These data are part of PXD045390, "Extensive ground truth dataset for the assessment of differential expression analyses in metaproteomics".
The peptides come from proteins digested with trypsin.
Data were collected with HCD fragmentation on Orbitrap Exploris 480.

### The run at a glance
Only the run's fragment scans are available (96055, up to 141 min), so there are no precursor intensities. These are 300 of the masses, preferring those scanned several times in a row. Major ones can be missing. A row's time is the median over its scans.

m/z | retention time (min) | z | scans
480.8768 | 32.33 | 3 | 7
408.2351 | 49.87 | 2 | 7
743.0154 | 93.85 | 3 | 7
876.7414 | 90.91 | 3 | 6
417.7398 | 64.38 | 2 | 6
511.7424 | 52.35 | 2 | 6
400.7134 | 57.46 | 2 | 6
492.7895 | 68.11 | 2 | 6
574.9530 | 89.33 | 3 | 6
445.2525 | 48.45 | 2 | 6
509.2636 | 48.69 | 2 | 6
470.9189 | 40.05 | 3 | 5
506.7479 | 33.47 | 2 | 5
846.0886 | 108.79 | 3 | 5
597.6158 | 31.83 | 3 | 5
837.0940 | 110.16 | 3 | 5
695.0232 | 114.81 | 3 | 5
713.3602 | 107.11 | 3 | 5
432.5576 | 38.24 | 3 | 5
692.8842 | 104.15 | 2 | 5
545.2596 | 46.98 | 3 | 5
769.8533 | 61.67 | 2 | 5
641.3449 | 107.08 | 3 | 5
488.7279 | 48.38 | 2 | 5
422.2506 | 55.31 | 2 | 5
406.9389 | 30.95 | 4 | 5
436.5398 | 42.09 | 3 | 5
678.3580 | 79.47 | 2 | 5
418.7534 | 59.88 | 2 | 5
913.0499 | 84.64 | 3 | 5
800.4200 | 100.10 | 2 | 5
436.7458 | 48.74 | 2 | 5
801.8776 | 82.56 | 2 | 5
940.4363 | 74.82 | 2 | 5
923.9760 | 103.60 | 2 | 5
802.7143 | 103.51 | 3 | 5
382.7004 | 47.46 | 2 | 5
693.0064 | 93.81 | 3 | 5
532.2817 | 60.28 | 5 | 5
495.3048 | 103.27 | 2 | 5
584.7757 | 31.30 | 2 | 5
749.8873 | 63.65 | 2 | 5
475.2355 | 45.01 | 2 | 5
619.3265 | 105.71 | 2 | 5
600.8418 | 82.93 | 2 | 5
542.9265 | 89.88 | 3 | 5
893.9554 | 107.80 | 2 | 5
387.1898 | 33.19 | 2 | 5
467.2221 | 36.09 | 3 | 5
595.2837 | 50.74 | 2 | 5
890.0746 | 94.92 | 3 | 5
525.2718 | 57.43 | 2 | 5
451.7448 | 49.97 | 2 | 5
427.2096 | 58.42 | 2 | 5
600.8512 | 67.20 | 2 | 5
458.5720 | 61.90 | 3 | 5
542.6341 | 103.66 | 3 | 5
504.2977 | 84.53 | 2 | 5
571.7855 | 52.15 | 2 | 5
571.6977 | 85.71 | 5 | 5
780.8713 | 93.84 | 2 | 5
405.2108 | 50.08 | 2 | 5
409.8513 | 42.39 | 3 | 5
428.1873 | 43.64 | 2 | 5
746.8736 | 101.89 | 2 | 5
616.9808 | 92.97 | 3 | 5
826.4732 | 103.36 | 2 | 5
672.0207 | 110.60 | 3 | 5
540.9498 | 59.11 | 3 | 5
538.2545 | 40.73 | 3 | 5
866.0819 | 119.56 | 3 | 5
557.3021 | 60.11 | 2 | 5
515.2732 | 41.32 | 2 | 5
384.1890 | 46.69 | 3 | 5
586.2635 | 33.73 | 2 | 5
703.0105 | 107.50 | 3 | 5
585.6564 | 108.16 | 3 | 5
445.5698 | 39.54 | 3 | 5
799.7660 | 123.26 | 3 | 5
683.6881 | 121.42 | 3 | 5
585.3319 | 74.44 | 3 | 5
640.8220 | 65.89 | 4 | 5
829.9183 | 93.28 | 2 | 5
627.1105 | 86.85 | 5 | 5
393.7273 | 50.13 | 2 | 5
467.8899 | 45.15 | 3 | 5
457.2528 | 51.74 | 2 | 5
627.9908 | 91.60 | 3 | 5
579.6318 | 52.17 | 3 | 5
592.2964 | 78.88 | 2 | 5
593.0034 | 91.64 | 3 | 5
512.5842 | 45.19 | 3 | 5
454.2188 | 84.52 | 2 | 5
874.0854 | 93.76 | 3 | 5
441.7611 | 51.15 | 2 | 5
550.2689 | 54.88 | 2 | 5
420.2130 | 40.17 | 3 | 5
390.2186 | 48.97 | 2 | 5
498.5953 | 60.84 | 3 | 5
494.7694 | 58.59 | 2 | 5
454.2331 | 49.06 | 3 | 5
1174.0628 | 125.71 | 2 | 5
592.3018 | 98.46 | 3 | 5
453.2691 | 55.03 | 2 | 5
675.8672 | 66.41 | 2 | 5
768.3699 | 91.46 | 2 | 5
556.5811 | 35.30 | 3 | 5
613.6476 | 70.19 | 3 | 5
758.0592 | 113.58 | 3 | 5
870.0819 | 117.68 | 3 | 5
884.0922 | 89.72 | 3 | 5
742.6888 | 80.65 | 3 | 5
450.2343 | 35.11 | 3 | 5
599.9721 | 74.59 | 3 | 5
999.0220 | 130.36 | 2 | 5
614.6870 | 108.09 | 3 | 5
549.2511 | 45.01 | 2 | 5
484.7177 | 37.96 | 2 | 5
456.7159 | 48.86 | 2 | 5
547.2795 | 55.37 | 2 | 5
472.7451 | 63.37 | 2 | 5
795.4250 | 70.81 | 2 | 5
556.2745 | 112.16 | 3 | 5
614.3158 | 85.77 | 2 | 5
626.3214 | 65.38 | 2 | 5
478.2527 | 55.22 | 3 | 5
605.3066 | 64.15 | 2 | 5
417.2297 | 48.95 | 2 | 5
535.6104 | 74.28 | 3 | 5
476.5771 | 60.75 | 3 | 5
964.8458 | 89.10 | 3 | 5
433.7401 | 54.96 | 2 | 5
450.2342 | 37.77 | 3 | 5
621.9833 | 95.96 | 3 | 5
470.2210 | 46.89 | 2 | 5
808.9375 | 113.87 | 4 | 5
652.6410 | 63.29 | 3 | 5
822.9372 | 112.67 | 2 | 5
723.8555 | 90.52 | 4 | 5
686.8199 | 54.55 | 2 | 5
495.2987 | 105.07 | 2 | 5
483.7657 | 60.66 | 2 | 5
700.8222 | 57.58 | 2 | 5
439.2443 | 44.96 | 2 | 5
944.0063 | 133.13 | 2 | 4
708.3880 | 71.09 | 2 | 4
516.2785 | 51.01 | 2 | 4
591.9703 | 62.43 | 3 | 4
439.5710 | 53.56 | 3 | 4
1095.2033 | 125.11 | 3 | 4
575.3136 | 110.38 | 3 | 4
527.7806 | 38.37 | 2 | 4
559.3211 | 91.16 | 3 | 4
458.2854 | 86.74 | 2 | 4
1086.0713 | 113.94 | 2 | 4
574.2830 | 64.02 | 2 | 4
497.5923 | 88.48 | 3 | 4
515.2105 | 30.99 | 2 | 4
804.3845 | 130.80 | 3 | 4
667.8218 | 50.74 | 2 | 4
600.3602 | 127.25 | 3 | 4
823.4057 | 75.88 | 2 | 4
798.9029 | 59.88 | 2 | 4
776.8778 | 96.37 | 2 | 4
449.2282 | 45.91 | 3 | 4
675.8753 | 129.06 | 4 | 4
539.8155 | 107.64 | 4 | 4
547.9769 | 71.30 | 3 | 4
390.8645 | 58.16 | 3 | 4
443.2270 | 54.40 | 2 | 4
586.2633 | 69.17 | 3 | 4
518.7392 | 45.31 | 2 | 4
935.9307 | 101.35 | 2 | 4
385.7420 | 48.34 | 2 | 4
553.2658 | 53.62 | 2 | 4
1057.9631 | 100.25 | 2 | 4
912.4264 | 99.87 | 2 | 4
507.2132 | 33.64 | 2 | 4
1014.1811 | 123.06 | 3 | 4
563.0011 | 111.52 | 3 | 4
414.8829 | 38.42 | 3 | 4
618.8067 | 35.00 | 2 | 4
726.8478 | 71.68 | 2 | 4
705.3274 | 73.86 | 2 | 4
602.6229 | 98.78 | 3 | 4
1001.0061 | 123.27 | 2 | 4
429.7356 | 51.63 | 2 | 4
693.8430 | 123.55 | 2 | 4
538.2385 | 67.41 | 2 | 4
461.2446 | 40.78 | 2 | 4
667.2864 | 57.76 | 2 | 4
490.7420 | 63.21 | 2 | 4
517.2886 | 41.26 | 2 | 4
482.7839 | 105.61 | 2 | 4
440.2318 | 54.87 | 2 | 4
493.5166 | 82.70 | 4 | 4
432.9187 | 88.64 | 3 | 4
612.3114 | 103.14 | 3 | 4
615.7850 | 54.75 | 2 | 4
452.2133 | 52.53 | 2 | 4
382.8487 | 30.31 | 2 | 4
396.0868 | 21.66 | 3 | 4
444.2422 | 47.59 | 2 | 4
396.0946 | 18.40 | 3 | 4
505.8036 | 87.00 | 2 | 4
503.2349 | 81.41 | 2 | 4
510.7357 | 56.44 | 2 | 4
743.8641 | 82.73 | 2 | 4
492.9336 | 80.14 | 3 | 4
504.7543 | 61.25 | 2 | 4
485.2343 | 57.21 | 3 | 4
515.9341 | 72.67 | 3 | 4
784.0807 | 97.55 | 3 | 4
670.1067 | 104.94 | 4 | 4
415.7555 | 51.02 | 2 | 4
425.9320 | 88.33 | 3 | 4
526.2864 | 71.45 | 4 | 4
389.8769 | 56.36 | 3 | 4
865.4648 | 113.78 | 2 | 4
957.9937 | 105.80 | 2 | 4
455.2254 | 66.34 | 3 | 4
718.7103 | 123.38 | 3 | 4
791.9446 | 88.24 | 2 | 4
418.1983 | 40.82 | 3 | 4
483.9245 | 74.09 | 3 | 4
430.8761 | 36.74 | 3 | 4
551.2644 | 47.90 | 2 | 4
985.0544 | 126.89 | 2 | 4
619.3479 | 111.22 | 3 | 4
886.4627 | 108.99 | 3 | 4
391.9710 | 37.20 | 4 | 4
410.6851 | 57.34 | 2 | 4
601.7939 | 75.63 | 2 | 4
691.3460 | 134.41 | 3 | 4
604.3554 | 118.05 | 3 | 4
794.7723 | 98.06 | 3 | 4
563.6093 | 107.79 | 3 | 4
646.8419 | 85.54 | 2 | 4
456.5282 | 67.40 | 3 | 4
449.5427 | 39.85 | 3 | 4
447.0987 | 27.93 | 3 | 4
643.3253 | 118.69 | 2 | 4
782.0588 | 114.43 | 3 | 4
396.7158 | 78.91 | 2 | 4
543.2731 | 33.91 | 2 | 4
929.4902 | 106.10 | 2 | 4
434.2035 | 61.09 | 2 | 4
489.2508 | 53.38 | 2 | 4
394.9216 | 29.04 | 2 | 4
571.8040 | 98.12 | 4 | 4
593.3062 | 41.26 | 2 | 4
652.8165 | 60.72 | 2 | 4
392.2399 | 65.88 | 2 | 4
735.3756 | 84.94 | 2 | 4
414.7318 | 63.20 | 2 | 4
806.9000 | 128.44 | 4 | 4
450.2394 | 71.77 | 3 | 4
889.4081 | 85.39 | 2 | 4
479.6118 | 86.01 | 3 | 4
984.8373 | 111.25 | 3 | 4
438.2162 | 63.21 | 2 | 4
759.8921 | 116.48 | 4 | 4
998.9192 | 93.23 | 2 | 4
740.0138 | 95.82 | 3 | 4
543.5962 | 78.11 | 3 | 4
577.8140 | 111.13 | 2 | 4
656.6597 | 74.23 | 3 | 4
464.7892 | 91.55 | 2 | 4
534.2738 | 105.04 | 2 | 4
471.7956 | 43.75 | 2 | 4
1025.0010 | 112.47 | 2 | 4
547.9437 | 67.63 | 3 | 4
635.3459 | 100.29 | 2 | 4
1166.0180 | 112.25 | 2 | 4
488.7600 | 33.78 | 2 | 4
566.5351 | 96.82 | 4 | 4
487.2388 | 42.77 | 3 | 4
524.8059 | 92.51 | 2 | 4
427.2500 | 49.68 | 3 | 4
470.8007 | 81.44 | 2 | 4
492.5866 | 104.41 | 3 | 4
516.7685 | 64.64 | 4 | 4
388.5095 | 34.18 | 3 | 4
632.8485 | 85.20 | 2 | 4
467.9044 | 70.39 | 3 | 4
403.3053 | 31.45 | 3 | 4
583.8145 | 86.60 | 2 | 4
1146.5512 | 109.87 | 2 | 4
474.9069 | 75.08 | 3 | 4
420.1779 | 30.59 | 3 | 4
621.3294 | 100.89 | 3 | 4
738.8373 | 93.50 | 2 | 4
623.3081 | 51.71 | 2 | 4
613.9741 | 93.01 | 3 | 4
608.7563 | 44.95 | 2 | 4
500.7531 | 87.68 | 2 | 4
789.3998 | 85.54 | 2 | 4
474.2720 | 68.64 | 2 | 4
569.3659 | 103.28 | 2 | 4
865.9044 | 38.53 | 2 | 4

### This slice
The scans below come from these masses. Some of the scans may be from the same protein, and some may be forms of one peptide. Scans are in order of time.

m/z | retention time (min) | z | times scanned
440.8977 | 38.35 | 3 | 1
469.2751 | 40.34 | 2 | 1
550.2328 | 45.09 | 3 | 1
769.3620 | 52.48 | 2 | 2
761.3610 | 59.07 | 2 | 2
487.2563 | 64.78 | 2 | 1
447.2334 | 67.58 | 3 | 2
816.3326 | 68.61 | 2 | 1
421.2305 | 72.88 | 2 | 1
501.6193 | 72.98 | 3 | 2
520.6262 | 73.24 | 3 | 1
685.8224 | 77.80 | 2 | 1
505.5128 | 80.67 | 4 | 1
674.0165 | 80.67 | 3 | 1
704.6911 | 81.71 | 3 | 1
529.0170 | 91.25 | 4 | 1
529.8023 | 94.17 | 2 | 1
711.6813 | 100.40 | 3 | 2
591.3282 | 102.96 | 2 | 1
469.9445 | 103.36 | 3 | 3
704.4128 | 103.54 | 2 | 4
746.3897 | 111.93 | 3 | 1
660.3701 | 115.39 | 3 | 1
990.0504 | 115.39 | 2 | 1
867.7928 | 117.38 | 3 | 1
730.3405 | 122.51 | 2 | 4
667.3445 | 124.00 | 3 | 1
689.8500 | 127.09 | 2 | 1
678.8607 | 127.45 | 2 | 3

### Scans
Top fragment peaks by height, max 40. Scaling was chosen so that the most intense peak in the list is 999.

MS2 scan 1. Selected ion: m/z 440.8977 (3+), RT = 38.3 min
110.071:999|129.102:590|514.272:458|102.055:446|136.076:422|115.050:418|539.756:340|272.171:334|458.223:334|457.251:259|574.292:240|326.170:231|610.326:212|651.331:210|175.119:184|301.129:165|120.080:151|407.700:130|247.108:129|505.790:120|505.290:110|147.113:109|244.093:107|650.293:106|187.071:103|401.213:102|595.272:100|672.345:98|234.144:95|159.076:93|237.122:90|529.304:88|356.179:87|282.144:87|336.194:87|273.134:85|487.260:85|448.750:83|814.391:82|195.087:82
Fragment assignments: 110.07 [H immonium], 136.08 [Y immonium], 574.29 [y6], 610.33 [b5], 175.12 [y1], 301.13 [b2], 356.18 [y7^2], 273.13 [a2], 487.26 [y5]
Hits:
#1 HYVPLHSSPAGR	0.70

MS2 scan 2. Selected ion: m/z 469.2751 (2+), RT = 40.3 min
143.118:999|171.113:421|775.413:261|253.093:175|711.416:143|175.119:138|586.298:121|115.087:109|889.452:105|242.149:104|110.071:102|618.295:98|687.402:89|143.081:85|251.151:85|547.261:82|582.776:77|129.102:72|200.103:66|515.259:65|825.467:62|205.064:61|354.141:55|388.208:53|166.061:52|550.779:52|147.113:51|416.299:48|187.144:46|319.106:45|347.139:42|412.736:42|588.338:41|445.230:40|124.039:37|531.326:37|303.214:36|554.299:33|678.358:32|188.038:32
Fragment assignments: 110.07 [H immonium], 687.40 [y7], 251.15 [b2], 129.10 [y1-H2O], 147.11 [y1], 412.74 [y8^2], 588.34 [y6]
Hits:
#1 IHVAAAEVK	0.65
Likely also present: AVAAGM[+15.9949]NPM[+15.9949]DLKR (3+), giving 171.11 [b2], 175.12 [y1], 242.15 [b3], 303.21 [y2], 416.30 [y3], 531.33 [y4], 678.36 [y5], 775.41 [y6], 889.45 [y7]

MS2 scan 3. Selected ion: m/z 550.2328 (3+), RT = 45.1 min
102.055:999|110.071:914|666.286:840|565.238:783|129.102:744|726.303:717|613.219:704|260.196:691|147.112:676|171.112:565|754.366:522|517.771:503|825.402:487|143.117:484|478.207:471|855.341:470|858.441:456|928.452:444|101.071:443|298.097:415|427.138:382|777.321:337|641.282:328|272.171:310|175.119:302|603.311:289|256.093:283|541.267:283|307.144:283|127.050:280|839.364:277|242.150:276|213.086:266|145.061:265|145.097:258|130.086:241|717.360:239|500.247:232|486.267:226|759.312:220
Fragment assignments: 102.06 [E immonium], 110.07 [H immonium], 666.29 [y6], 565.24 [y5], 129.10 [y1-H2O], 726.30 [b5], 613.22 [b4], 147.11 [y1], 478.21 [y4], 855.34 [b6], 101.07 [Q immonium], 298.10 [b2], 427.14 [b3], 777.32 [y7-NH3], 130.09 [y1-NH3]
Hits:
#1 C[+57.0215]HEWLEQTSGC[+57.0215]NK	0.99

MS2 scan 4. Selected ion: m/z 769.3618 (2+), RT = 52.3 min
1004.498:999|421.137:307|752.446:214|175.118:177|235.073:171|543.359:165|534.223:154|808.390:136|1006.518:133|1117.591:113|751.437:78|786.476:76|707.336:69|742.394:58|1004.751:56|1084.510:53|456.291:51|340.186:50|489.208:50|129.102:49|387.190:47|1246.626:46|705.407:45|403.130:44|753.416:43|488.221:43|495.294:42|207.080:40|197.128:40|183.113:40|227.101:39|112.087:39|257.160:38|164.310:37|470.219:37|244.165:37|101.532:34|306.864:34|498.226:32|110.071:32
Fragment assignments: 1004.50 [y9], 421.14 [b4], 175.12 [y1], 235.07 [b2], 534.22 [b5], 808.39 [y7], 1117.59 [y10], 707.34 [y6], 340.19 [int(ELP)], 387.19 [int(SGEL)], 1246.63 [y11], 403.13 [b4-H2O], 207.08 [a2], 197.13 [int(PV)], 112.09 [R-NH3 immonium]
Hits:
#1 M[+15.9949]SGELPVTTSQSER	0.99

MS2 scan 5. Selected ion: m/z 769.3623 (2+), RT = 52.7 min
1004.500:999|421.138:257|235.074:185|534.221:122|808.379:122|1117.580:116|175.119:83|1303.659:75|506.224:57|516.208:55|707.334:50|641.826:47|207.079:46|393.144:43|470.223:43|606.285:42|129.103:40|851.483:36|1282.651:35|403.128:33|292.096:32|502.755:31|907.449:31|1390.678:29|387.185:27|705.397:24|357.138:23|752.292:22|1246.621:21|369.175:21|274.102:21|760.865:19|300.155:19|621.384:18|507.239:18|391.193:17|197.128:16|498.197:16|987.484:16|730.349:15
The same precursor as scan 4 and at about the same time. Recurring here: scan 4's b4, b5, y1, y6, y7, y9, y10 and y11.
Fragment assignments: 1004.50 [y9], 421.14 [b4], 235.07 [b2], 534.22 [b5], 808.38 [y7], 1117.58 [y10], 175.12 [y1], 1303.66 [y12], 506.22 [a5], 516.21 [b5-H2O], 707.33 [y6], 207.08 [a2], 393.14 [a4], 470.22 [b5-CH4SO], 606.29 [y5], 403.13 [b4-H2O], 292.10 [b3], 502.76 [y9^2], 907.45 [y8], 1390.68 [y13], 387.19 [int(SGEL)], 357.14 [b4-CH4SO], 1246.62 [y11], 274.10 [int(SGE)], 300.16 [int(GEL)], 391.19 [y3], 197.13 [int(PV)], 987.48 [y9-NH3], 730.35 [b7]
Hits:
#1 M[+15.9949]SGELPVTTSQSER	0.99

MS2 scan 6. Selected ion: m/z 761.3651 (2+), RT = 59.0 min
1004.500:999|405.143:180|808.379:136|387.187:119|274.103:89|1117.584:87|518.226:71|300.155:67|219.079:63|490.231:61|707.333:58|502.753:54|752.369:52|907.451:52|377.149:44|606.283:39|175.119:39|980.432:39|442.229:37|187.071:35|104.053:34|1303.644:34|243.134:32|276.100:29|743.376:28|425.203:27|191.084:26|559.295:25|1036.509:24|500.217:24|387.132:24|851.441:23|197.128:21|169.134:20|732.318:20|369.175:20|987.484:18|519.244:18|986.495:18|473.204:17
Relative to scan 4, the neutral mass is about 15.99 Da lighter. The peaks in common include that scan's y1, y6, y7, y9 and y10. Shifted by that mass: scan 4's b2 to 219.08, b4 to 405.14, b5 to 518.23.
Fragment assignments: 1004.50 [y9], 405.14 [b4], 808.38 [y7], 387.19 [int(SGEL)], 274.10 [int(SGE)], 1117.58 [y10], 518.23 [b5], 300.16 [int(GEL)], 219.08 [b2], 490.23 [a5], 707.33 [y6], 502.75 [y9^2], 907.45 [y8], 377.15 [a4], 606.28 [y5], 175.12 [y1], 187.07 [int(GE)], 104.05 [M immonium], 1303.64 [y12], 243.13 [int(EL)], 276.10 [b3], 191.08 [a2], 559.30 [y10^2], 500.22 [b5-H2O], 387.13 [b4-H2O], 197.13 [int(PV)], 169.13 [int(PV-CO)], 986.50 [y9-H2O]
Hits:
#1 MSGELPVTTSQSER	0.99

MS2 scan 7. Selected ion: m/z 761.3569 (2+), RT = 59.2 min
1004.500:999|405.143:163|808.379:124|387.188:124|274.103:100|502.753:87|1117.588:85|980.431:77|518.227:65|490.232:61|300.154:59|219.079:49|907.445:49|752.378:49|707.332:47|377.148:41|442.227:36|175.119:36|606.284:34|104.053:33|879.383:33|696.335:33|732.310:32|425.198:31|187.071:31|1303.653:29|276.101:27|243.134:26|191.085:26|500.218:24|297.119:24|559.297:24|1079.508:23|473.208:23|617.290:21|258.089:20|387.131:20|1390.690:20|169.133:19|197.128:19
The same precursor as scan 6 and at about the same time. Recurring here: that scan's y6, y7, y8, y9, y9^2, y10, y10^2 and y12.
Fragment assignments: 1004.50 [y9], 405.14 [b4], 808.38 [y7], 387.19 [int(SGEL)], 274.10 [int(SGE)], 502.75 [y9^2], 1117.59 [y10], 518.23 [b5], 490.23 [a5], 300.15 [int(GEL)], 219.08 [b2], 907.45 [y8], 707.33 [y6], 377.15 [a4], 175.12 [y1], 606.28 [y5], 104.05 [M immonium], 696.34 [b7-H2O], 1303.65 [y12], 276.10 [b3], 243.13 [int(EL)], 191.09 [a2], 500.22 [b5-H2O], 559.30 [y10^2], 258.09 [b3-H2O], 387.13 [b4-H2O], 1390.69 [y13], 169.13 [int(PV-CO)], 197.13 [int(PV)]
Hits:
#1 MSGELPVTTSQSER	0.90
Likely also present: EGQQVTFDTEPDR (2+), giving 187.07 [b2], 617.29 [y5], 732.31 [y6], 879.38 [y7], 980.43 [y8]

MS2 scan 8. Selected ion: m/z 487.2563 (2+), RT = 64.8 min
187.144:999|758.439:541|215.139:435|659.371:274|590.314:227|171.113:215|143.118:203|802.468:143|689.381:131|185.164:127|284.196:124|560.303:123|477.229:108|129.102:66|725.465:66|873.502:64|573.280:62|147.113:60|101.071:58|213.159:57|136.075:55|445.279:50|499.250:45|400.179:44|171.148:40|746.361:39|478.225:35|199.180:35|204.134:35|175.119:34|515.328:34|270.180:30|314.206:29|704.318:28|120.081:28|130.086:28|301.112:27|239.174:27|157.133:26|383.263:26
Fragment assignments: no assignments
Hits: no confident match
Seems to contain ions of: VALVLGSEGK (2+), giving 147.11 [y1], 171.11 [b2], 204.13 [y2], 284.20 [b3], 383.26 [b4], 477.23 [y5], 590.31 [y6], 689.38 [y7], 802.47 [y8], 873.50 [y9]

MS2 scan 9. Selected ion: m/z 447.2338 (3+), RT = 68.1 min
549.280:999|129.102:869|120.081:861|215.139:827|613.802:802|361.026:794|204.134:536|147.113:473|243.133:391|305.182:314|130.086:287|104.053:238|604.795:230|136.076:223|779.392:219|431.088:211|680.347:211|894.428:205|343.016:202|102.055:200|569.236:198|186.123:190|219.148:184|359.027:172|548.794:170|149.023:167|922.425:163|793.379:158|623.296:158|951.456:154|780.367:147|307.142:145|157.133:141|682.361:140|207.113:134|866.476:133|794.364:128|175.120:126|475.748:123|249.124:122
Fragment assignments: 549.28 [y9^2], 129.10 [y1-H2O], 120.08 [F immonium], 215.14 [a2], 613.80 [y10^2], 204.13 [y2], 147.11 [y1], 243.13 [b2], 305.18 [y3], 130.09 [y1-NH3], 104.05 [M immonium], 604.80 [y10-H2O^2], 680.35 [y6], 102.06 [E immonium], 186.12 [y2-H2O], 475.75 [y8^2]
Hits:
#1 IEFNRPFMTGK	0.99

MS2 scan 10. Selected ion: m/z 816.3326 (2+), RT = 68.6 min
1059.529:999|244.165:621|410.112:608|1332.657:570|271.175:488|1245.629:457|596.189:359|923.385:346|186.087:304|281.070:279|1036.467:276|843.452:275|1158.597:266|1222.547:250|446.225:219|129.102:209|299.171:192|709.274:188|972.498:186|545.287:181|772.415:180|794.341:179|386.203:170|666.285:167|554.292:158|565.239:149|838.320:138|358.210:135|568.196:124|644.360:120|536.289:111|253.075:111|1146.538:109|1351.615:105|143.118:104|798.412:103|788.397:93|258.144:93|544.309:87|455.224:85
Relative to scan 3, the neutral mass is about 17.03 Da lighter. Shared peaks include scan 3's y5 and y6. Moved by the same mass: scan 3's b2 to 281.07, b3 to 410.11, b4 to 596.19, b5 to 709.27, b6 to 838.32.
Fragment assignments: 410.11 [b3], 596.19 [b4], 923.39 [y8], 281.07 [b2], 1036.47 [y9], 1222.55 [y10], 129.10 [y1-H2O], 709.27 [b5], 794.34 [y7], 666.29 [y6], 565.24 [y5], 838.32 [b6], 568.20 [a4], 253.08 [a2]
Hits:
#1 C[+39.9949]HEWLEQTSGC[+57.0215]NK	0.75

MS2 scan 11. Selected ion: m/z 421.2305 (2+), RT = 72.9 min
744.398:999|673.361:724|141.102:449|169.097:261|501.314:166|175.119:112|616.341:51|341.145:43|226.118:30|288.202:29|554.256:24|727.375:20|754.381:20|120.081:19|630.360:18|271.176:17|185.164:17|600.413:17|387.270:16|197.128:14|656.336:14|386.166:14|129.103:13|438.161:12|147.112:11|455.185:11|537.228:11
Fragment assignments: 744.40 [y7], 673.36 [y6], 141.10 [a2], 169.10 [b2], 501.31 [y4], 175.12 [y1], 616.34 [y5], 341.15 [b4], 226.12 [b3], 288.20 [y2], 554.26 [b6], 727.38 [y7-NH3], 271.18 [y2-NH3], 387.27 [y3], 656.34 [y6-NH3], 386.17 [int(GDNV)], 438.16 [b5-NH3], 455.19 [b5], 537.23 [b6-NH3]
Hits:
#1 PAGDNVIR	0.99

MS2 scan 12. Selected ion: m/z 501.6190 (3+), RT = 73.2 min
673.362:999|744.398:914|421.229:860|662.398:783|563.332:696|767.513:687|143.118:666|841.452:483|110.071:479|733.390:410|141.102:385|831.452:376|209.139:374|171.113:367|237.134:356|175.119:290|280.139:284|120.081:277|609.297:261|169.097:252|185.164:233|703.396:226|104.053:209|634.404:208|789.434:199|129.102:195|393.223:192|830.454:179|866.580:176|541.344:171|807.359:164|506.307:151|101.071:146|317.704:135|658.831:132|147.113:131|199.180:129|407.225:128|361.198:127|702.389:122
Relative to scan 11, the neutral mass is about 661.39 Da heavier. The peaks in common include that scan's y1, y6 and y7.
Fragment assignments: 673.36 [y6], 744.40 [y7], 421.23 [y8^2], 662.40 [b7], 563.33 [b6], 143.12 [int(LG-CO)], 841.45 [y8], 110.07 [H immonium], 141.10 [int(PA-CO)], 171.11 [int(LG)], 175.12 [y1], 280.14 [b3], 169.10 [int(PA)], 634.40 [a7], 393.22 [b4], 506.31 [b5]
Hits:
#1 AAHLLGVPAGDNVIR	0.99

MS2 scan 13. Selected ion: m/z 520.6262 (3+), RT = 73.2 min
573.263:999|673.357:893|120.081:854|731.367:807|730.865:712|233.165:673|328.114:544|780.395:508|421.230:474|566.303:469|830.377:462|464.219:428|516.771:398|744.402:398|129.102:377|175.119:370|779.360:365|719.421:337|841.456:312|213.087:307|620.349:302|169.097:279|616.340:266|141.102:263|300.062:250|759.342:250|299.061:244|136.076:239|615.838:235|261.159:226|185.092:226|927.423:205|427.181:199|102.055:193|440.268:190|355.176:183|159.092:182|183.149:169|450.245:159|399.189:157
Against scan 12, this peptide measures about 57.02 Da heavier. Recurring here: that scan's y1, y6, y7, y8 and y8^2. Shifted by that mass: that scan's b4 to 450.25, b6 to 620.35, b7 to 719.42.
Fragment assignments: 673.36 [y6], 421.23 [y8^2], 744.40 [y7], 175.12 [y1], 719.42 [b7], 841.46 [y8], 620.35 [b6], 616.34 [y5], 450.25 [b4]
Hits:
#1 AAH[+57.0215]LLGVPAGDNVIR	0.70

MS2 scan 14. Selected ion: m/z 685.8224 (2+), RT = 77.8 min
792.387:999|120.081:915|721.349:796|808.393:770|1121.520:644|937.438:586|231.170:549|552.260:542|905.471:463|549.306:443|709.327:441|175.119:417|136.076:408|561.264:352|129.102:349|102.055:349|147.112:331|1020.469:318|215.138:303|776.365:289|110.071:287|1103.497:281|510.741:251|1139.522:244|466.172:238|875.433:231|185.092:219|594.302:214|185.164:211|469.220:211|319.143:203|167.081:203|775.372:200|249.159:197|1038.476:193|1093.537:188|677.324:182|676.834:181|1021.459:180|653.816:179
Fragment assignments: 792.39 [y8], 120.08 [F immonium], 721.35 [y7], 905.47 [y9], 549.31 [y5], 129.10 [y1-H2O], 147.11 [y1], 466.17 [b4], 319.14 [b3], 775.37 [y8-NH3]
Hits:
#1 FGNM[+15.9949]LAGDGPFTK	0.99
Likely also present: ATHGNIDVETTLV (2+), giving 231.17 [y2], 594.30 [b6], 709.33 [b7], 808.39 [b8], 937.44 [b9], 1038.48 [b10]

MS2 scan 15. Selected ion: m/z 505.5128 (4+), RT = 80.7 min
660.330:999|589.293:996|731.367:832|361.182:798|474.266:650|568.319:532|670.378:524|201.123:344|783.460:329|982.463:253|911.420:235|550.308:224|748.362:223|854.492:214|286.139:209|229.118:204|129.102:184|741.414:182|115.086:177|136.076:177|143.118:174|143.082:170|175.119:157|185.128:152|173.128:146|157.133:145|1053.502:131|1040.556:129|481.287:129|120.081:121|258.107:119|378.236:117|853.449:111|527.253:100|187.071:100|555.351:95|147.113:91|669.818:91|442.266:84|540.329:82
Fragment assignments: 568.32 [b6], 982.46 [y8], 911.42 [y7], 550.31 [b6-H2O], 748.36 [y6], 286.14 [int(IGD)], 129.10 [y1-H2O], 136.08 [Y immonium], 1053.50 [y9], 481.29 [b5], 120.08 [F immonium], 853.45 [b9], 527.25 [y9^2], 147.11 [y1], 669.82 [y12^2]
Hits:
#1 GRPIGSIGDLAAYSFHETK	0.50
#2 GRPLGSIGDLAAYSFHETK	0.50
Likely also present: VEKLEALAADLGER (3+), giving 175.12 [y1], 229.12 [b2], 361.18 [y3], 474.27 [y4], 589.29 [y5], 660.33 [y6], 670.38 [b6], 731.37 [y7], 783.46 [b7], 854.49 [b8], 1040.56 [b10]

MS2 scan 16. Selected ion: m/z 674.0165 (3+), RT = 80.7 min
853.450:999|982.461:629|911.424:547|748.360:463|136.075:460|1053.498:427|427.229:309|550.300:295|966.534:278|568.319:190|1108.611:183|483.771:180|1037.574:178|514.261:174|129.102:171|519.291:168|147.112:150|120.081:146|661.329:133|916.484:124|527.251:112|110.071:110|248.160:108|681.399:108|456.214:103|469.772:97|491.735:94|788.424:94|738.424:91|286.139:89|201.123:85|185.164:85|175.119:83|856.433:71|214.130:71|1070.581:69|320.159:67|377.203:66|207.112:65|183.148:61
Fragment assignments: 853.45 [b9], 982.46 [y8], 911.42 [y7], 748.36 [y6], 136.08 [Y immonium], 1053.50 [y9], 427.23 [b9^2], 966.53 [b10], 568.32 [b6], 1108.61 [b12], 483.77 [b10^2], 1037.57 [b11], 514.26 [y4], 129.10 [y1-H2O], 519.29 [b11^2], 147.11 [y1], 120.08 [F immonium], 661.33 [y5], 527.25 [y9^2], 110.07 [H immonium], 248.16 [y2], 681.40 [b7], 456.21 [y7^2], 491.74 [y8^2], 738.42 [b8], 286.14 [int(IGD)], 201.12 [int(SI)], 214.13 [b2], 377.20 [y3]
Hits:
#1 GRPIGSIGDLAAYSFHETK with an M+1 precursor	0.50
#2 GRPLGSIGDLAAYSFHETK with an M+1 precursor	0.50

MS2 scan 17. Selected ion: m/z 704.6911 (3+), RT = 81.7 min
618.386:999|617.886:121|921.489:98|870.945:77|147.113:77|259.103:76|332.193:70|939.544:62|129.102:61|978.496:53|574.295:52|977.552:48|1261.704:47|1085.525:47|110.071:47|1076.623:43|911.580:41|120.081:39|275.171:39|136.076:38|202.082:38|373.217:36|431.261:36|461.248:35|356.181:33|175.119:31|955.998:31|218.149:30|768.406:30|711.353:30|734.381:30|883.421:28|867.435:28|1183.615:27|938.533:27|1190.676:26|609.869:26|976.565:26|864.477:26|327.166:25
Fragment assignments: 921.49 [y9], 870.95 [y16^2], 259.10 [b3], 574.30 [y6], 110.07 [H immonium], 120.08 [F immonium], 136.08 [Y immonium], 202.08 [b2], 461.25 [y9^2], 356.18 [y7^2], 175.12 [y1], 956.00 [y18^2], 711.35 [y7], 734.38 [y13^2], 1183.62 [y11]
Hits:
#1 SNGISSVFHYVPLHSSPAGR	0.90

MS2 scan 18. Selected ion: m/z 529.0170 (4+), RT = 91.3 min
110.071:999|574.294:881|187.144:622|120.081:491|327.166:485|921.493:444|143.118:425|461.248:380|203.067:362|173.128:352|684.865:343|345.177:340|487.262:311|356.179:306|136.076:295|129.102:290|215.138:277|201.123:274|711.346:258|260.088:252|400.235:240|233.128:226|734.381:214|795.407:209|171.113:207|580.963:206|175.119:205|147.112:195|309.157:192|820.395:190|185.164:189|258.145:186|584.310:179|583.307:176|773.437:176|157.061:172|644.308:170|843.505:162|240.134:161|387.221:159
Compared with scan 17, the neutral mass is about 0.99 Da heavier. Recurring here: scan 17's y1, y6, y7, y7^2, y9, y9^2 and y13^2. Shifted by that mass: scan 17's b2 to 203.07, b3 to 260.09.
Fragment assignments: 110.07 [H immonium], 574.29 [y6], 120.08 [F immonium], 921.49 [y9], 143.12 [int(GI-CO)], 461.25 [y9^2], 203.07 [b2], 173.13 [int(IS-CO)], 345.18 [int(GISS)], 487.26 [y5], 356.18 [y7^2], 136.08 [Y immonium], 201.12 [int(IS)], 711.35 [y7], 260.09 [b3], 400.24 [y4], 734.38 [y13^2], 171.11 [int(GI)], 580.96 [y16^3], 175.12 [y1], 258.15 [int(GIS)], 583.31 [y11-H2O^2], 240.13 [int(GIS-H2O)], 387.22 [int(ISSV)]
Hits:
#1 SN[+0.9840]GISSVFHYVPLHSSPAGR	0.95

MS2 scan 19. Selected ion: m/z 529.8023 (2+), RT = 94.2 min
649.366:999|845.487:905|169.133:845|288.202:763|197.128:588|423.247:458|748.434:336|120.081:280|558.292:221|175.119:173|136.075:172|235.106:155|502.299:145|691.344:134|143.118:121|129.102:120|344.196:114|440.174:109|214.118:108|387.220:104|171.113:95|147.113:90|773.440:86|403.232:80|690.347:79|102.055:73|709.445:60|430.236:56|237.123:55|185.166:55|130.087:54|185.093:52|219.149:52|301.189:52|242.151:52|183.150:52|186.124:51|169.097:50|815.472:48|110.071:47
Fragment assignments: 649.37 [y5], 845.49 [y7], 169.13 [int(VP-CO)], 288.20 [y2], 197.13 [int(VP)], 423.25 [y7^2], 748.43 [y6], 120.08 [F immonium], 558.29 [int(PVFVD)], 175.12 [y1], 502.30 [y4], 344.20 [int(PVF)], 214.12 [b3], 403.23 [y3], 186.12 [a3]
Hits:
#1 GGVPVFVDIR	0.99

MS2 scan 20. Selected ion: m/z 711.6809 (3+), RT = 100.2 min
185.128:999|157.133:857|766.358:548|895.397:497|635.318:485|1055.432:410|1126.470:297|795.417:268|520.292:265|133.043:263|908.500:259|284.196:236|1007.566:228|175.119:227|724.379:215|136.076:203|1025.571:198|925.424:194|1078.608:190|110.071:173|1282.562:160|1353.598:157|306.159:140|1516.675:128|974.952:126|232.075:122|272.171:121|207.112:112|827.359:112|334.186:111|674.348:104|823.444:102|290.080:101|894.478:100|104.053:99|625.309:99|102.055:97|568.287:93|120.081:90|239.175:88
Fragment assignments: 185.13 [b2], 157.13 [a2], 766.36 [y6], 895.40 [y7], 635.32 [y5], 1055.43 [y8], 1126.47 [y9], 520.29 [y4], 133.04 [C(cam) immonium], 908.50 [b9], 284.20 [b3], 1007.57 [b10], 175.12 [y1], 136.08 [Y immonium], 925.42 [y16^2], 1078.61 [b11], 110.07 [H immonium], 1282.56 [y11], 1353.60 [y12], 306.16 [y2], 1516.68 [y13], 974.95 [y17^2], 232.08 [int(AC[+57.0215])], 827.36 [y14^2], 334.19 [int(PVH)], 290.08 [int(C[+57.0215]E)], 104.05 [M immonium], 625.31 [int(PVHYAG)], 102.06 [E immonium], 568.29 [int(PVHYA)]
Hits:
#1 AIVPVHYAGVAC[+57.0215]EMDTIMR	0.99

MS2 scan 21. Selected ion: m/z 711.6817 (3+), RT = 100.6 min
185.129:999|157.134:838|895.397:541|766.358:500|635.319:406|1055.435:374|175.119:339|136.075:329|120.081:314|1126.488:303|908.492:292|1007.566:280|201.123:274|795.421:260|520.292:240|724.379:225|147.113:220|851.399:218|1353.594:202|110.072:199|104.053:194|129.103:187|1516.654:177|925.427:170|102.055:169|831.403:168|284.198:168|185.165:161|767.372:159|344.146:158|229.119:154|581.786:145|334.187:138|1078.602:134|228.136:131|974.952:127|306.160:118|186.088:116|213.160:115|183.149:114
The same precursor as scan 20 and at about the same time. Recurring here: scan 20's y5, y6, y7, y8, y12, y13, y16^2 and y17^2.
Fragment assignments: 185.13 [b2], 157.13 [a2], 895.40 [y7], 766.36 [y6], 635.32 [y5], 1055.44 [y8], 175.12 [y1], 136.08 [Y immonium], 908.49 [b9], 1007.57 [b10], 520.29 [y4], 1353.59 [y12], 110.07 [H immonium], 104.05 [M immonium], 1516.65 [y13], 925.43 [y16^2], 102.06 [E immonium], 284.20 [b3], 185.17 [int(IV-CO)], 334.19 [int(PVH)], 1078.60 [b11], 228.14 [int(AGV)], 974.95 [y17^2], 306.16 [y2], 213.16 [int(IV)]
Hits:
#1 AIVPVHYAGVAC[+57.0215]EMDTIMR	0.99

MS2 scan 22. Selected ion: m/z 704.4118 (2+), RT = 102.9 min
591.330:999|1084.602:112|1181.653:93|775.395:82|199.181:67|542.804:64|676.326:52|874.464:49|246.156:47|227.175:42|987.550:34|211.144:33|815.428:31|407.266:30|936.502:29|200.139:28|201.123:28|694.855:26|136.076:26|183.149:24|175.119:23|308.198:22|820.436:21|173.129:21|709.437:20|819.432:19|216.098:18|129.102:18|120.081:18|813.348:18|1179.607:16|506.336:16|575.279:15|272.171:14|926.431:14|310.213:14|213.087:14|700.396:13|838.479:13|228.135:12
Fragment assignments: 591.33 [y11^2], 1084.60 [y10], 1181.65 [y11], 775.40 [y7], 199.18 [a2], 542.80 [y10^2], 676.33 [y6], 874.46 [y8], 246.16 [y2], 227.18 [b2], 987.55 [y9], 211.14 [int(LP)], 407.27 [int(PPLV)], 201.12 [int(VT)], 183.15 [int(LP-CO)], 175.12 [y1], 308.20 [int(LPP)], 173.13 [int(VT-CO)], 506.34 [int(PPLVV)], 575.28 [y5], 310.21 [int(PLV)]
Hits:
#1 LLPPLVVTAEEAR	0.99

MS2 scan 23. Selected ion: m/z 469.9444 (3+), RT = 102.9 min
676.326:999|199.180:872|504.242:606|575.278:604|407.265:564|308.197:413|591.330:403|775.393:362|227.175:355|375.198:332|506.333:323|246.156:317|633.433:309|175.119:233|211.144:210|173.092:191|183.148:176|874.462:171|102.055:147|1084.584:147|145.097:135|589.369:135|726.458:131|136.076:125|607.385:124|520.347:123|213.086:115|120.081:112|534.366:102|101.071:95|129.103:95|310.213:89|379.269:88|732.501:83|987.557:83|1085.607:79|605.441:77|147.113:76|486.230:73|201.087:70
Same neutral mass as scan 22, at another charge and at about the same time. Shared peaks include scan 22's b2, y1, y2, y5, y6, y7, y8 and y11^2.
Fragment assignments: 676.33 [y6], 199.18 [a2], 504.24 [y4], 575.28 [y5], 407.27 [int(PPLV)], 308.20 [int(LPP)], 591.33 [y11^2], 775.39 [y7], 227.18 [b2], 375.20 [y3], 506.33 [int(PPLVV)], 246.16 [y2], 633.43 [b6], 175.12 [y1], 211.14 [int(LP)], 173.09 [int(TA)], 183.15 [int(LP-CO)], 874.46 [y8], 102.06 [E immonium], 145.10 [int(TA-CO)], 607.39 [int(PPLVVT)], 534.37 [b5], 310.21 [int(PLV)], 732.50 [b7], 605.44 [a6], 486.23 [y4-H2O], 201.09 [int(AE)]
Hits:
#1 LLPPLVVTAEEAR	0.99

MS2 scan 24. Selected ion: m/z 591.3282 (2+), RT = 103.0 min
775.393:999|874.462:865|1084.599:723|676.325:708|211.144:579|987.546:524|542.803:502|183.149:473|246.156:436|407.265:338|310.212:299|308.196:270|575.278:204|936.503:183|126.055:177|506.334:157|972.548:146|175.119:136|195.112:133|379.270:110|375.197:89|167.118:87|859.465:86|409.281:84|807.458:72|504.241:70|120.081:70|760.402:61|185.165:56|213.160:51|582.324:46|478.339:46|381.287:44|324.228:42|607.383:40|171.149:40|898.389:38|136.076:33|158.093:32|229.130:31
Relative to scan 22, the neutral mass is about 226.17 Da lighter. Recurring here: that scan's y2, y5, y6, y7, y8, y9, y10 and y10^2.
Fragment assignments: 775.39 [y7], 874.46 [y8], 1084.60 [y10], 676.33 [y6], 211.14 [int(PL)], 987.55 [y9], 542.80 [y10^2], 183.15 [int(PL-CO)], 246.16 [y2], 407.27 [b4], 310.21 [int(PLV)], 308.20 [b3], 575.28 [y5], 936.50 [b9], 506.33 [b5], 175.12 [y1], 195.11 [b2], 379.27 [a4], 375.20 [y3], 167.12 [a2], 409.28 [int(PLVV)], 807.46 [b8], 504.24 [y4], 185.17 [int(LV-CO)], 213.16 [int(LV)], 582.32 [prec-H2O^2], 478.34 [a5], 607.38 [b6], 158.09 [y1-NH3], 229.13 [y2-NH3]
Hits:
#1 PPLVVTAEEAR	0.99

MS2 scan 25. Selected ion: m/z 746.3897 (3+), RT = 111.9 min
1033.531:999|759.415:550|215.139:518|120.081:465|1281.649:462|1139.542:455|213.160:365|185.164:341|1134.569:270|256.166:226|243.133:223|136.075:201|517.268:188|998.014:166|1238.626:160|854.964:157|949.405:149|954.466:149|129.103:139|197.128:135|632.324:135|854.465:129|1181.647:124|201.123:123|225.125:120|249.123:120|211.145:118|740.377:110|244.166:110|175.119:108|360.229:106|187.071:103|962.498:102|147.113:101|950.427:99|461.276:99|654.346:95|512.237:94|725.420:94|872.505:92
Fragment assignments: 759.42 [y7], 215.14 [a2], 120.08 [F immonium], 243.13 [b2], 998.01 [y19^2], 854.96 [y16^2+i], 854.47 [y16^2], 1181.65 [y11], 225.13 [b2-H2O], 740.38 [prec-H2O^3], 175.12 [y1], 962.50 [y18^2], 512.24 [b5-H2O], 872.51 [y8]
Hits:
#1 ELADTGEQLVATHLPFPSVGR	0.90

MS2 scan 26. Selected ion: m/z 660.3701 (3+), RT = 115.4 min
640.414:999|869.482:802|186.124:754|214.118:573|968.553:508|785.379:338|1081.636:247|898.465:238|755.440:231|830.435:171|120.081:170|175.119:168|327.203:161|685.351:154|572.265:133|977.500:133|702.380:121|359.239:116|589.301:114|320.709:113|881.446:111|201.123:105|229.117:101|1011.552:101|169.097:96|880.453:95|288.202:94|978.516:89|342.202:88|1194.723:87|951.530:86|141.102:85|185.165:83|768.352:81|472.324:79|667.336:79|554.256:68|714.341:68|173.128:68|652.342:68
Fragment assignments: 640.41 [y6], 869.48 [y8], 186.12 [a2], 214.12 [b2], 968.55 [y9], 785.38 [b9], 1081.64 [y10], 898.47 [b10], 755.44 [y7], 175.12 [y1], 327.20 [b3], 359.24 [y3], 320.71 [y6^2], 201.12 [int(IS)], 1011.55 [b11], 169.10 [int(PA)], 880.45 [b10-H2O], 288.20 [y2], 1194.72 [y11], 951.53 [y9-NH3], 141.10 [int(PA-CO)], 768.35 [b9-NH3], 472.32 [y4], 714.34 [b8], 173.13 [int(IS-CO)]
Hits:
#1 NVISGEGGALLVNDPALALR	0.99

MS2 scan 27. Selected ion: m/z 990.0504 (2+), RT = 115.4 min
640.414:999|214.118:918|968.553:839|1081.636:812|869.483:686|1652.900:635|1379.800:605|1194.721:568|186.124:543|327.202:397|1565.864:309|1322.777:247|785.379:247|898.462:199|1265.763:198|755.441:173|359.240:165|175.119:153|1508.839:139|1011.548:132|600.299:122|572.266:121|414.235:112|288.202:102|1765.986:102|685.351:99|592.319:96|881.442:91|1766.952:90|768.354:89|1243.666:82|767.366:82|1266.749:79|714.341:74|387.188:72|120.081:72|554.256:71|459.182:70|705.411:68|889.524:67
The same neutral mass as scan 26, in a different charge state and at about the same time. Shared peaks include scan 26's y2, y3, y6, y7, y8, y9, y10 and y11.
Fragment assignments: 640.41 [y6], 214.12 [b2], 968.55 [y9], 1081.64 [y10], 869.48 [y8], 1652.90 [y17], 1379.80 [y14], 1194.72 [y11], 186.12 [a2], 327.20 [b3], 1565.86 [y16], 1322.78 [y13], 785.38 [b9], 898.46 [b10], 1265.76 [y12], 755.44 [y7], 359.24 [y3], 175.12 [y1], 1508.84 [y15], 1011.55 [b11], 600.30 [b6], 414.24 [b4], 288.20 [y2], 1765.99 [y18], 881.44 [b10-NH3], 768.35 [b9-NH3], 767.37 [b9-H2O], 714.34 [b8], 387.19 [int(ISGE)]
Hits:
#1 NVISGEGGALLVNDPALALR	0.99

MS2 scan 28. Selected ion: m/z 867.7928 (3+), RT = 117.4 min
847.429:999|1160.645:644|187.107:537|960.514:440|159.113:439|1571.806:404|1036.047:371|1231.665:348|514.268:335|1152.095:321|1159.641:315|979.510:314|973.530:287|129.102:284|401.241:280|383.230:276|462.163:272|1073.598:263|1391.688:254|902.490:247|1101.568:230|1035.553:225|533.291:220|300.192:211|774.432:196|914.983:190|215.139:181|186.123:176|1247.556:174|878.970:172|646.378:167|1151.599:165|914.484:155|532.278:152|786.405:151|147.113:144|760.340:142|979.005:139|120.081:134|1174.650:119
Fragment assignments: 187.11 [b2], 159.11 [a2], 1571.81 [y14], 1036.05 [y19^2+i], 514.27 [b5-H2O], 1152.10 [y21^2+i], 979.51 [y18^2+i], 973.53 [y9], 129.10 [y1-H2O], 401.24 [b4], 383.23 [b4-H2O], 902.49 [y8], 1035.55 [y19^2], 533.29 [y5], 300.19 [b3], 774.43 [y7], 914.98 [b17^2+i], 215.14 [int(IT)], 186.12 [int(GK)], 878.97 [y16^2], 646.38 [y6], 1151.60 [y21^2], 914.48 [b17^2], 532.28 [b5], 786.41 [y14^2], 147.11 [y1], 979.01 [y18^2]
Hits:
#1 SVITMIEAGKPC[+57.0215]LDIAQQLSAVEK	0.99

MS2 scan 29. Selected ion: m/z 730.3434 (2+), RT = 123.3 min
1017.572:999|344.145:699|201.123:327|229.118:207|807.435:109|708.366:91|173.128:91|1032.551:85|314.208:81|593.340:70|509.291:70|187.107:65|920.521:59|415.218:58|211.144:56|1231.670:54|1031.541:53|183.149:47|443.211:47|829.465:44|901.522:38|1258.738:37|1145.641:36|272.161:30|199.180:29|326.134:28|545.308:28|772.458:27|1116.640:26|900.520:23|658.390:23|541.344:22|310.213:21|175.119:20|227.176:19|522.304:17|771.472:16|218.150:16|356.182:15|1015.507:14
Fragment assignments: no assignments
Hits: unidentified
Seems to contain ions of: DLDVPLVDAYLAR (2+), giving 175.12 [y1], 229.12 [b2], 344.15 [b3], 443.21 [b4], 522.30 [y4], 593.34 [y5], 708.37 [y6], 807.44 [y7], 920.52 [y8], 1017.57 [y9], 1116.64 [y10], 1231.67 [y11]

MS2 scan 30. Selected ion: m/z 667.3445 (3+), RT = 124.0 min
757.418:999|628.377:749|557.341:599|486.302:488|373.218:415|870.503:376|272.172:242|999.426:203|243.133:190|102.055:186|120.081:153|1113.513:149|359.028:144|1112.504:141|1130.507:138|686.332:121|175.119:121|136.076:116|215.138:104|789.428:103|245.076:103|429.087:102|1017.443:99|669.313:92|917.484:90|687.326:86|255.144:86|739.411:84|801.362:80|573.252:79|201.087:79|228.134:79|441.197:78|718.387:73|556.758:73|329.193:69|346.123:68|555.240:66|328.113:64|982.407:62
Fragment assignments: 757.42 [y7], 628.38 [y6], 557.34 [y5], 486.30 [y4], 373.22 [y3], 870.50 [y8], 272.17 [y2], 999.43 [b9-H2O], 243.13 [int(IE)], 102.06 [a1], 1113.51 [b10-H2O+i], 1112.50 [b10-H2O], 686.33 [b6], 175.12 [y1], 215.14 [int(TL)], 245.08 [b2], 1017.44 [b9], 669.31 [b6-NH3], 255.14 [y2-NH3], 739.41 [y7-H2O], 801.36 [b7], 573.25 [b5], 201.09 [int(EA)], 228.13 [int(LN)], 441.20 [b4-H2O], 346.12 [b3], 555.24 [b5-H2O], 328.11 [b3-H2O]
Hits:
#1 EDTLNLDESLIEAAITPR	0.99

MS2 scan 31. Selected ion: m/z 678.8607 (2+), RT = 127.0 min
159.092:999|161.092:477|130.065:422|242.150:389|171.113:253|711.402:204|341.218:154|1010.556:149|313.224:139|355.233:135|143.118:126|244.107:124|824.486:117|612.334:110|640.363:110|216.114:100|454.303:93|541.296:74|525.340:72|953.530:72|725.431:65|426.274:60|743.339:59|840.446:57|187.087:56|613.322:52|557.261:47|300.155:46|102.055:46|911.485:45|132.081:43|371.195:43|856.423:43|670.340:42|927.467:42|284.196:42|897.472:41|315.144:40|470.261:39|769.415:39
Fragment assignments: 159.09 [W immonium], 161.09 [y2], 242.15 [b3], 171.11 [b2], 711.40 [b8], 341.22 [b4], 1010.56 [b11], 313.22 [a4], 355.23 [int(AAVL)], 143.12 [a2], 244.11 [int(GW)], 824.49 [b9], 640.36 [b7], 216.11 [int(GW-CO)], 454.30 [b5], 525.34 [b6], 953.53 [b10], 300.16 [int(LAD)], 102.06 [E immonium], 371.20 [int(LADA)], 284.20 [int(AVL)], 315.14 [int(GWA)]
Hits:
#1 VAAVLADALEGWAA	0.99

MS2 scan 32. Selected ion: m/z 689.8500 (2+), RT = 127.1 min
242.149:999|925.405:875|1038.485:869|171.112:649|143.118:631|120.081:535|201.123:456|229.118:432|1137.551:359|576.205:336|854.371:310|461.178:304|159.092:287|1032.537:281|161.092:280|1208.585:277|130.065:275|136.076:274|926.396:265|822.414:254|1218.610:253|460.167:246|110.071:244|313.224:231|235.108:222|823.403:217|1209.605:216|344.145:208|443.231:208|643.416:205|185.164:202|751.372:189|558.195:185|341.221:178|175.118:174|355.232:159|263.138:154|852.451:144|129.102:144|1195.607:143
Compared with scan 31, the neutral mass is about 21.98 Da heavier. The peaks in common include that scan's b2, b3, b4 and y2. Shifted by that mass: that scan's b11 to 1032.54.
Fragment assignments: 242.15 [b3], 925.41 [y9], 1038.49 [y10], 171.11 [b2], 143.12 [a2], 1137.55 [y11], 854.37 [y8], 159.09 [W immonium], 1032.54 [b11], 161.09 [y2], 1208.59 [y12], 1218.61 [b12], 313.22 [a4], 341.22 [b4], 355.23 [int(AAVL)]
Hits:
#1 VAAVLADALEGWAA with a sodium ion in place of a proton (+21.982 Da) (unlocalised)	0.90

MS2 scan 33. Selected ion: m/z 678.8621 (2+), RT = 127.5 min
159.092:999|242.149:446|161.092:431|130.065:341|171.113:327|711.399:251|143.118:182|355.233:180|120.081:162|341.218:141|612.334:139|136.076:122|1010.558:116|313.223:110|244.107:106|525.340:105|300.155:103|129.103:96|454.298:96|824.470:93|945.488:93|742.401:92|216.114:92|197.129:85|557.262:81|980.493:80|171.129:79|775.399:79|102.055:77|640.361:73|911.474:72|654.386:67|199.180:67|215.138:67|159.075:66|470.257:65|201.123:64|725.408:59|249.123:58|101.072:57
Same precursor as scan 31 and at about the same time. Shared peaks include that scan's b3, b4, b5, b6, b7, b8, b11 and y2.
Fragment assignments: 159.09 [W immonium], 242.15 [b3], 161.09 [y2], 171.11 [b2], 711.40 [b8], 143.12 [a2], 355.23 [int(AAVL)], 341.22 [b4], 1010.56 [b11], 313.22 [a4], 244.11 [int(GW)], 525.34 [b6], 300.16 [int(LAD)], 454.30 [b5], 216.11 [int(GW-CO)], 102.06 [E immonium], 640.36 [b7]
Hits:
#1 VAAVLADALEGWAA	0.99

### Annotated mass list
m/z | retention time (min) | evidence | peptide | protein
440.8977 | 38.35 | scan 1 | HYVPLHSSPAGR (uncertain) | rffA, if the peptide is right
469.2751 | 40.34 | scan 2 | IHVAAAEVK (uncertain) | Beta-lactamase/hydrolase (Q1MGY1), if the peptide is right
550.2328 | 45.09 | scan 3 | C[+57.0215]HEWLEQTSGC[+57.0215]NK | rffA
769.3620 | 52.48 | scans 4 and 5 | M[+15.9949]SGELPVTTSQSER | rffA
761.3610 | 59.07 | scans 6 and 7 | MSGELPVTTSQSER | rffA
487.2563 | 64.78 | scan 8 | no label | -
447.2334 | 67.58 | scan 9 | IEFNRPFMTGK | rffA
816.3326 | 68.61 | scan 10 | C[+39.9949]HEWLEQTSGC[+57.0215]NK (uncertain) | rffA, if the peptide is right
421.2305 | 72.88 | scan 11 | PAGDNVIR | gabT2
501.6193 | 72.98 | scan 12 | AAHLLGVPAGDNVIR | gabT2
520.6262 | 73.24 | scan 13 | AAH[+57.0215]LLGVPAGDNVIR (uncertain) | gabT2, if the peptide is right
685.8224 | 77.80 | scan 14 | FGNM[+15.9949]LAGDGPFTK | rffA
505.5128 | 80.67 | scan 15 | GRPIGSIGDLAAYSFHETK (I or L uncertain) | rffA
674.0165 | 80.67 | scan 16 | GRPIGSIGDLAAYSFHETK with an M+1 precursor (I or L uncertain) | rffA
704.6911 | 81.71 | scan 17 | SNGISSVFHYVPLHSSPAGR | rffA
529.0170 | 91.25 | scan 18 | SN[+0.9840]GISSVFHYVPLHSSPAGR | rffA
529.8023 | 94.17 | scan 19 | GGVPVFVDIR | rffA
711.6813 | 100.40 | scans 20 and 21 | AIVPVHYAGVAC[+57.0215]EMDTIMR | rffA
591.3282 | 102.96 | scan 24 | PPLVVTAEEAR | gabT2
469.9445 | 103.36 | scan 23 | LLPPLVVTAEEAR | gabT2
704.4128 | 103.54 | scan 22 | LLPPLVVTAEEAR | gabT2
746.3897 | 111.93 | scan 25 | ELADTGEQLVATHLPFPSVGR | Beta-lactamase/hydrolase (Q1MGY1)
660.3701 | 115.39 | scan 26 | NVISGEGGALLVNDPALALR | rffA
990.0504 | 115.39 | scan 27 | NVISGEGGALLVNDPALALR | rffA
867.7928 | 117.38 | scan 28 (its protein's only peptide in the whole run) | SVITMIEAGKPC[+57.0215]LDIAQQLSAVEK | Metal-sensing transcriptional repressor (Q1MK37) (rests on one peptide)
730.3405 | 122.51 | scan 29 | no label | -
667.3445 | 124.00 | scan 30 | EDTLNLDESLIEAAITPR | rffA
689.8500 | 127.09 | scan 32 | VAAVLADALEGWAA plus a sodium ion in place of a proton (+21.982 Da), site not determined | rffA
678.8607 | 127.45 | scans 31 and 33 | VAAVLADALEGWAA | rffA

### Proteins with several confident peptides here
- Scans 3, 4, 5, 6, 7, 9, 14, 15, 16, 17, 18, 19, 20, 21, 26, 27, 30, 31, 32 and 33: 11 peptides of dTDP-4-amino-4,6-dideoxygalactose transaminase (rffA, A0A6P0BBY4, Rhizobium leguminosarum). These scans cover residues 5-15, 25-37, 39-51, 95-122, 125-143, 166-204, 314-333, 338-351 and 369-382 of its 382 residues. Scans 1 and 10 may belong here too.
- Scans 11, 12, 22, 23 and 24: 4 peptides of Acetylornithine aminotransferase (gabT2, Q1MLW0, Rhizobium johnstonii). These scans cover residues 360-387 of its 409 residues. Scan 13 may belong here too.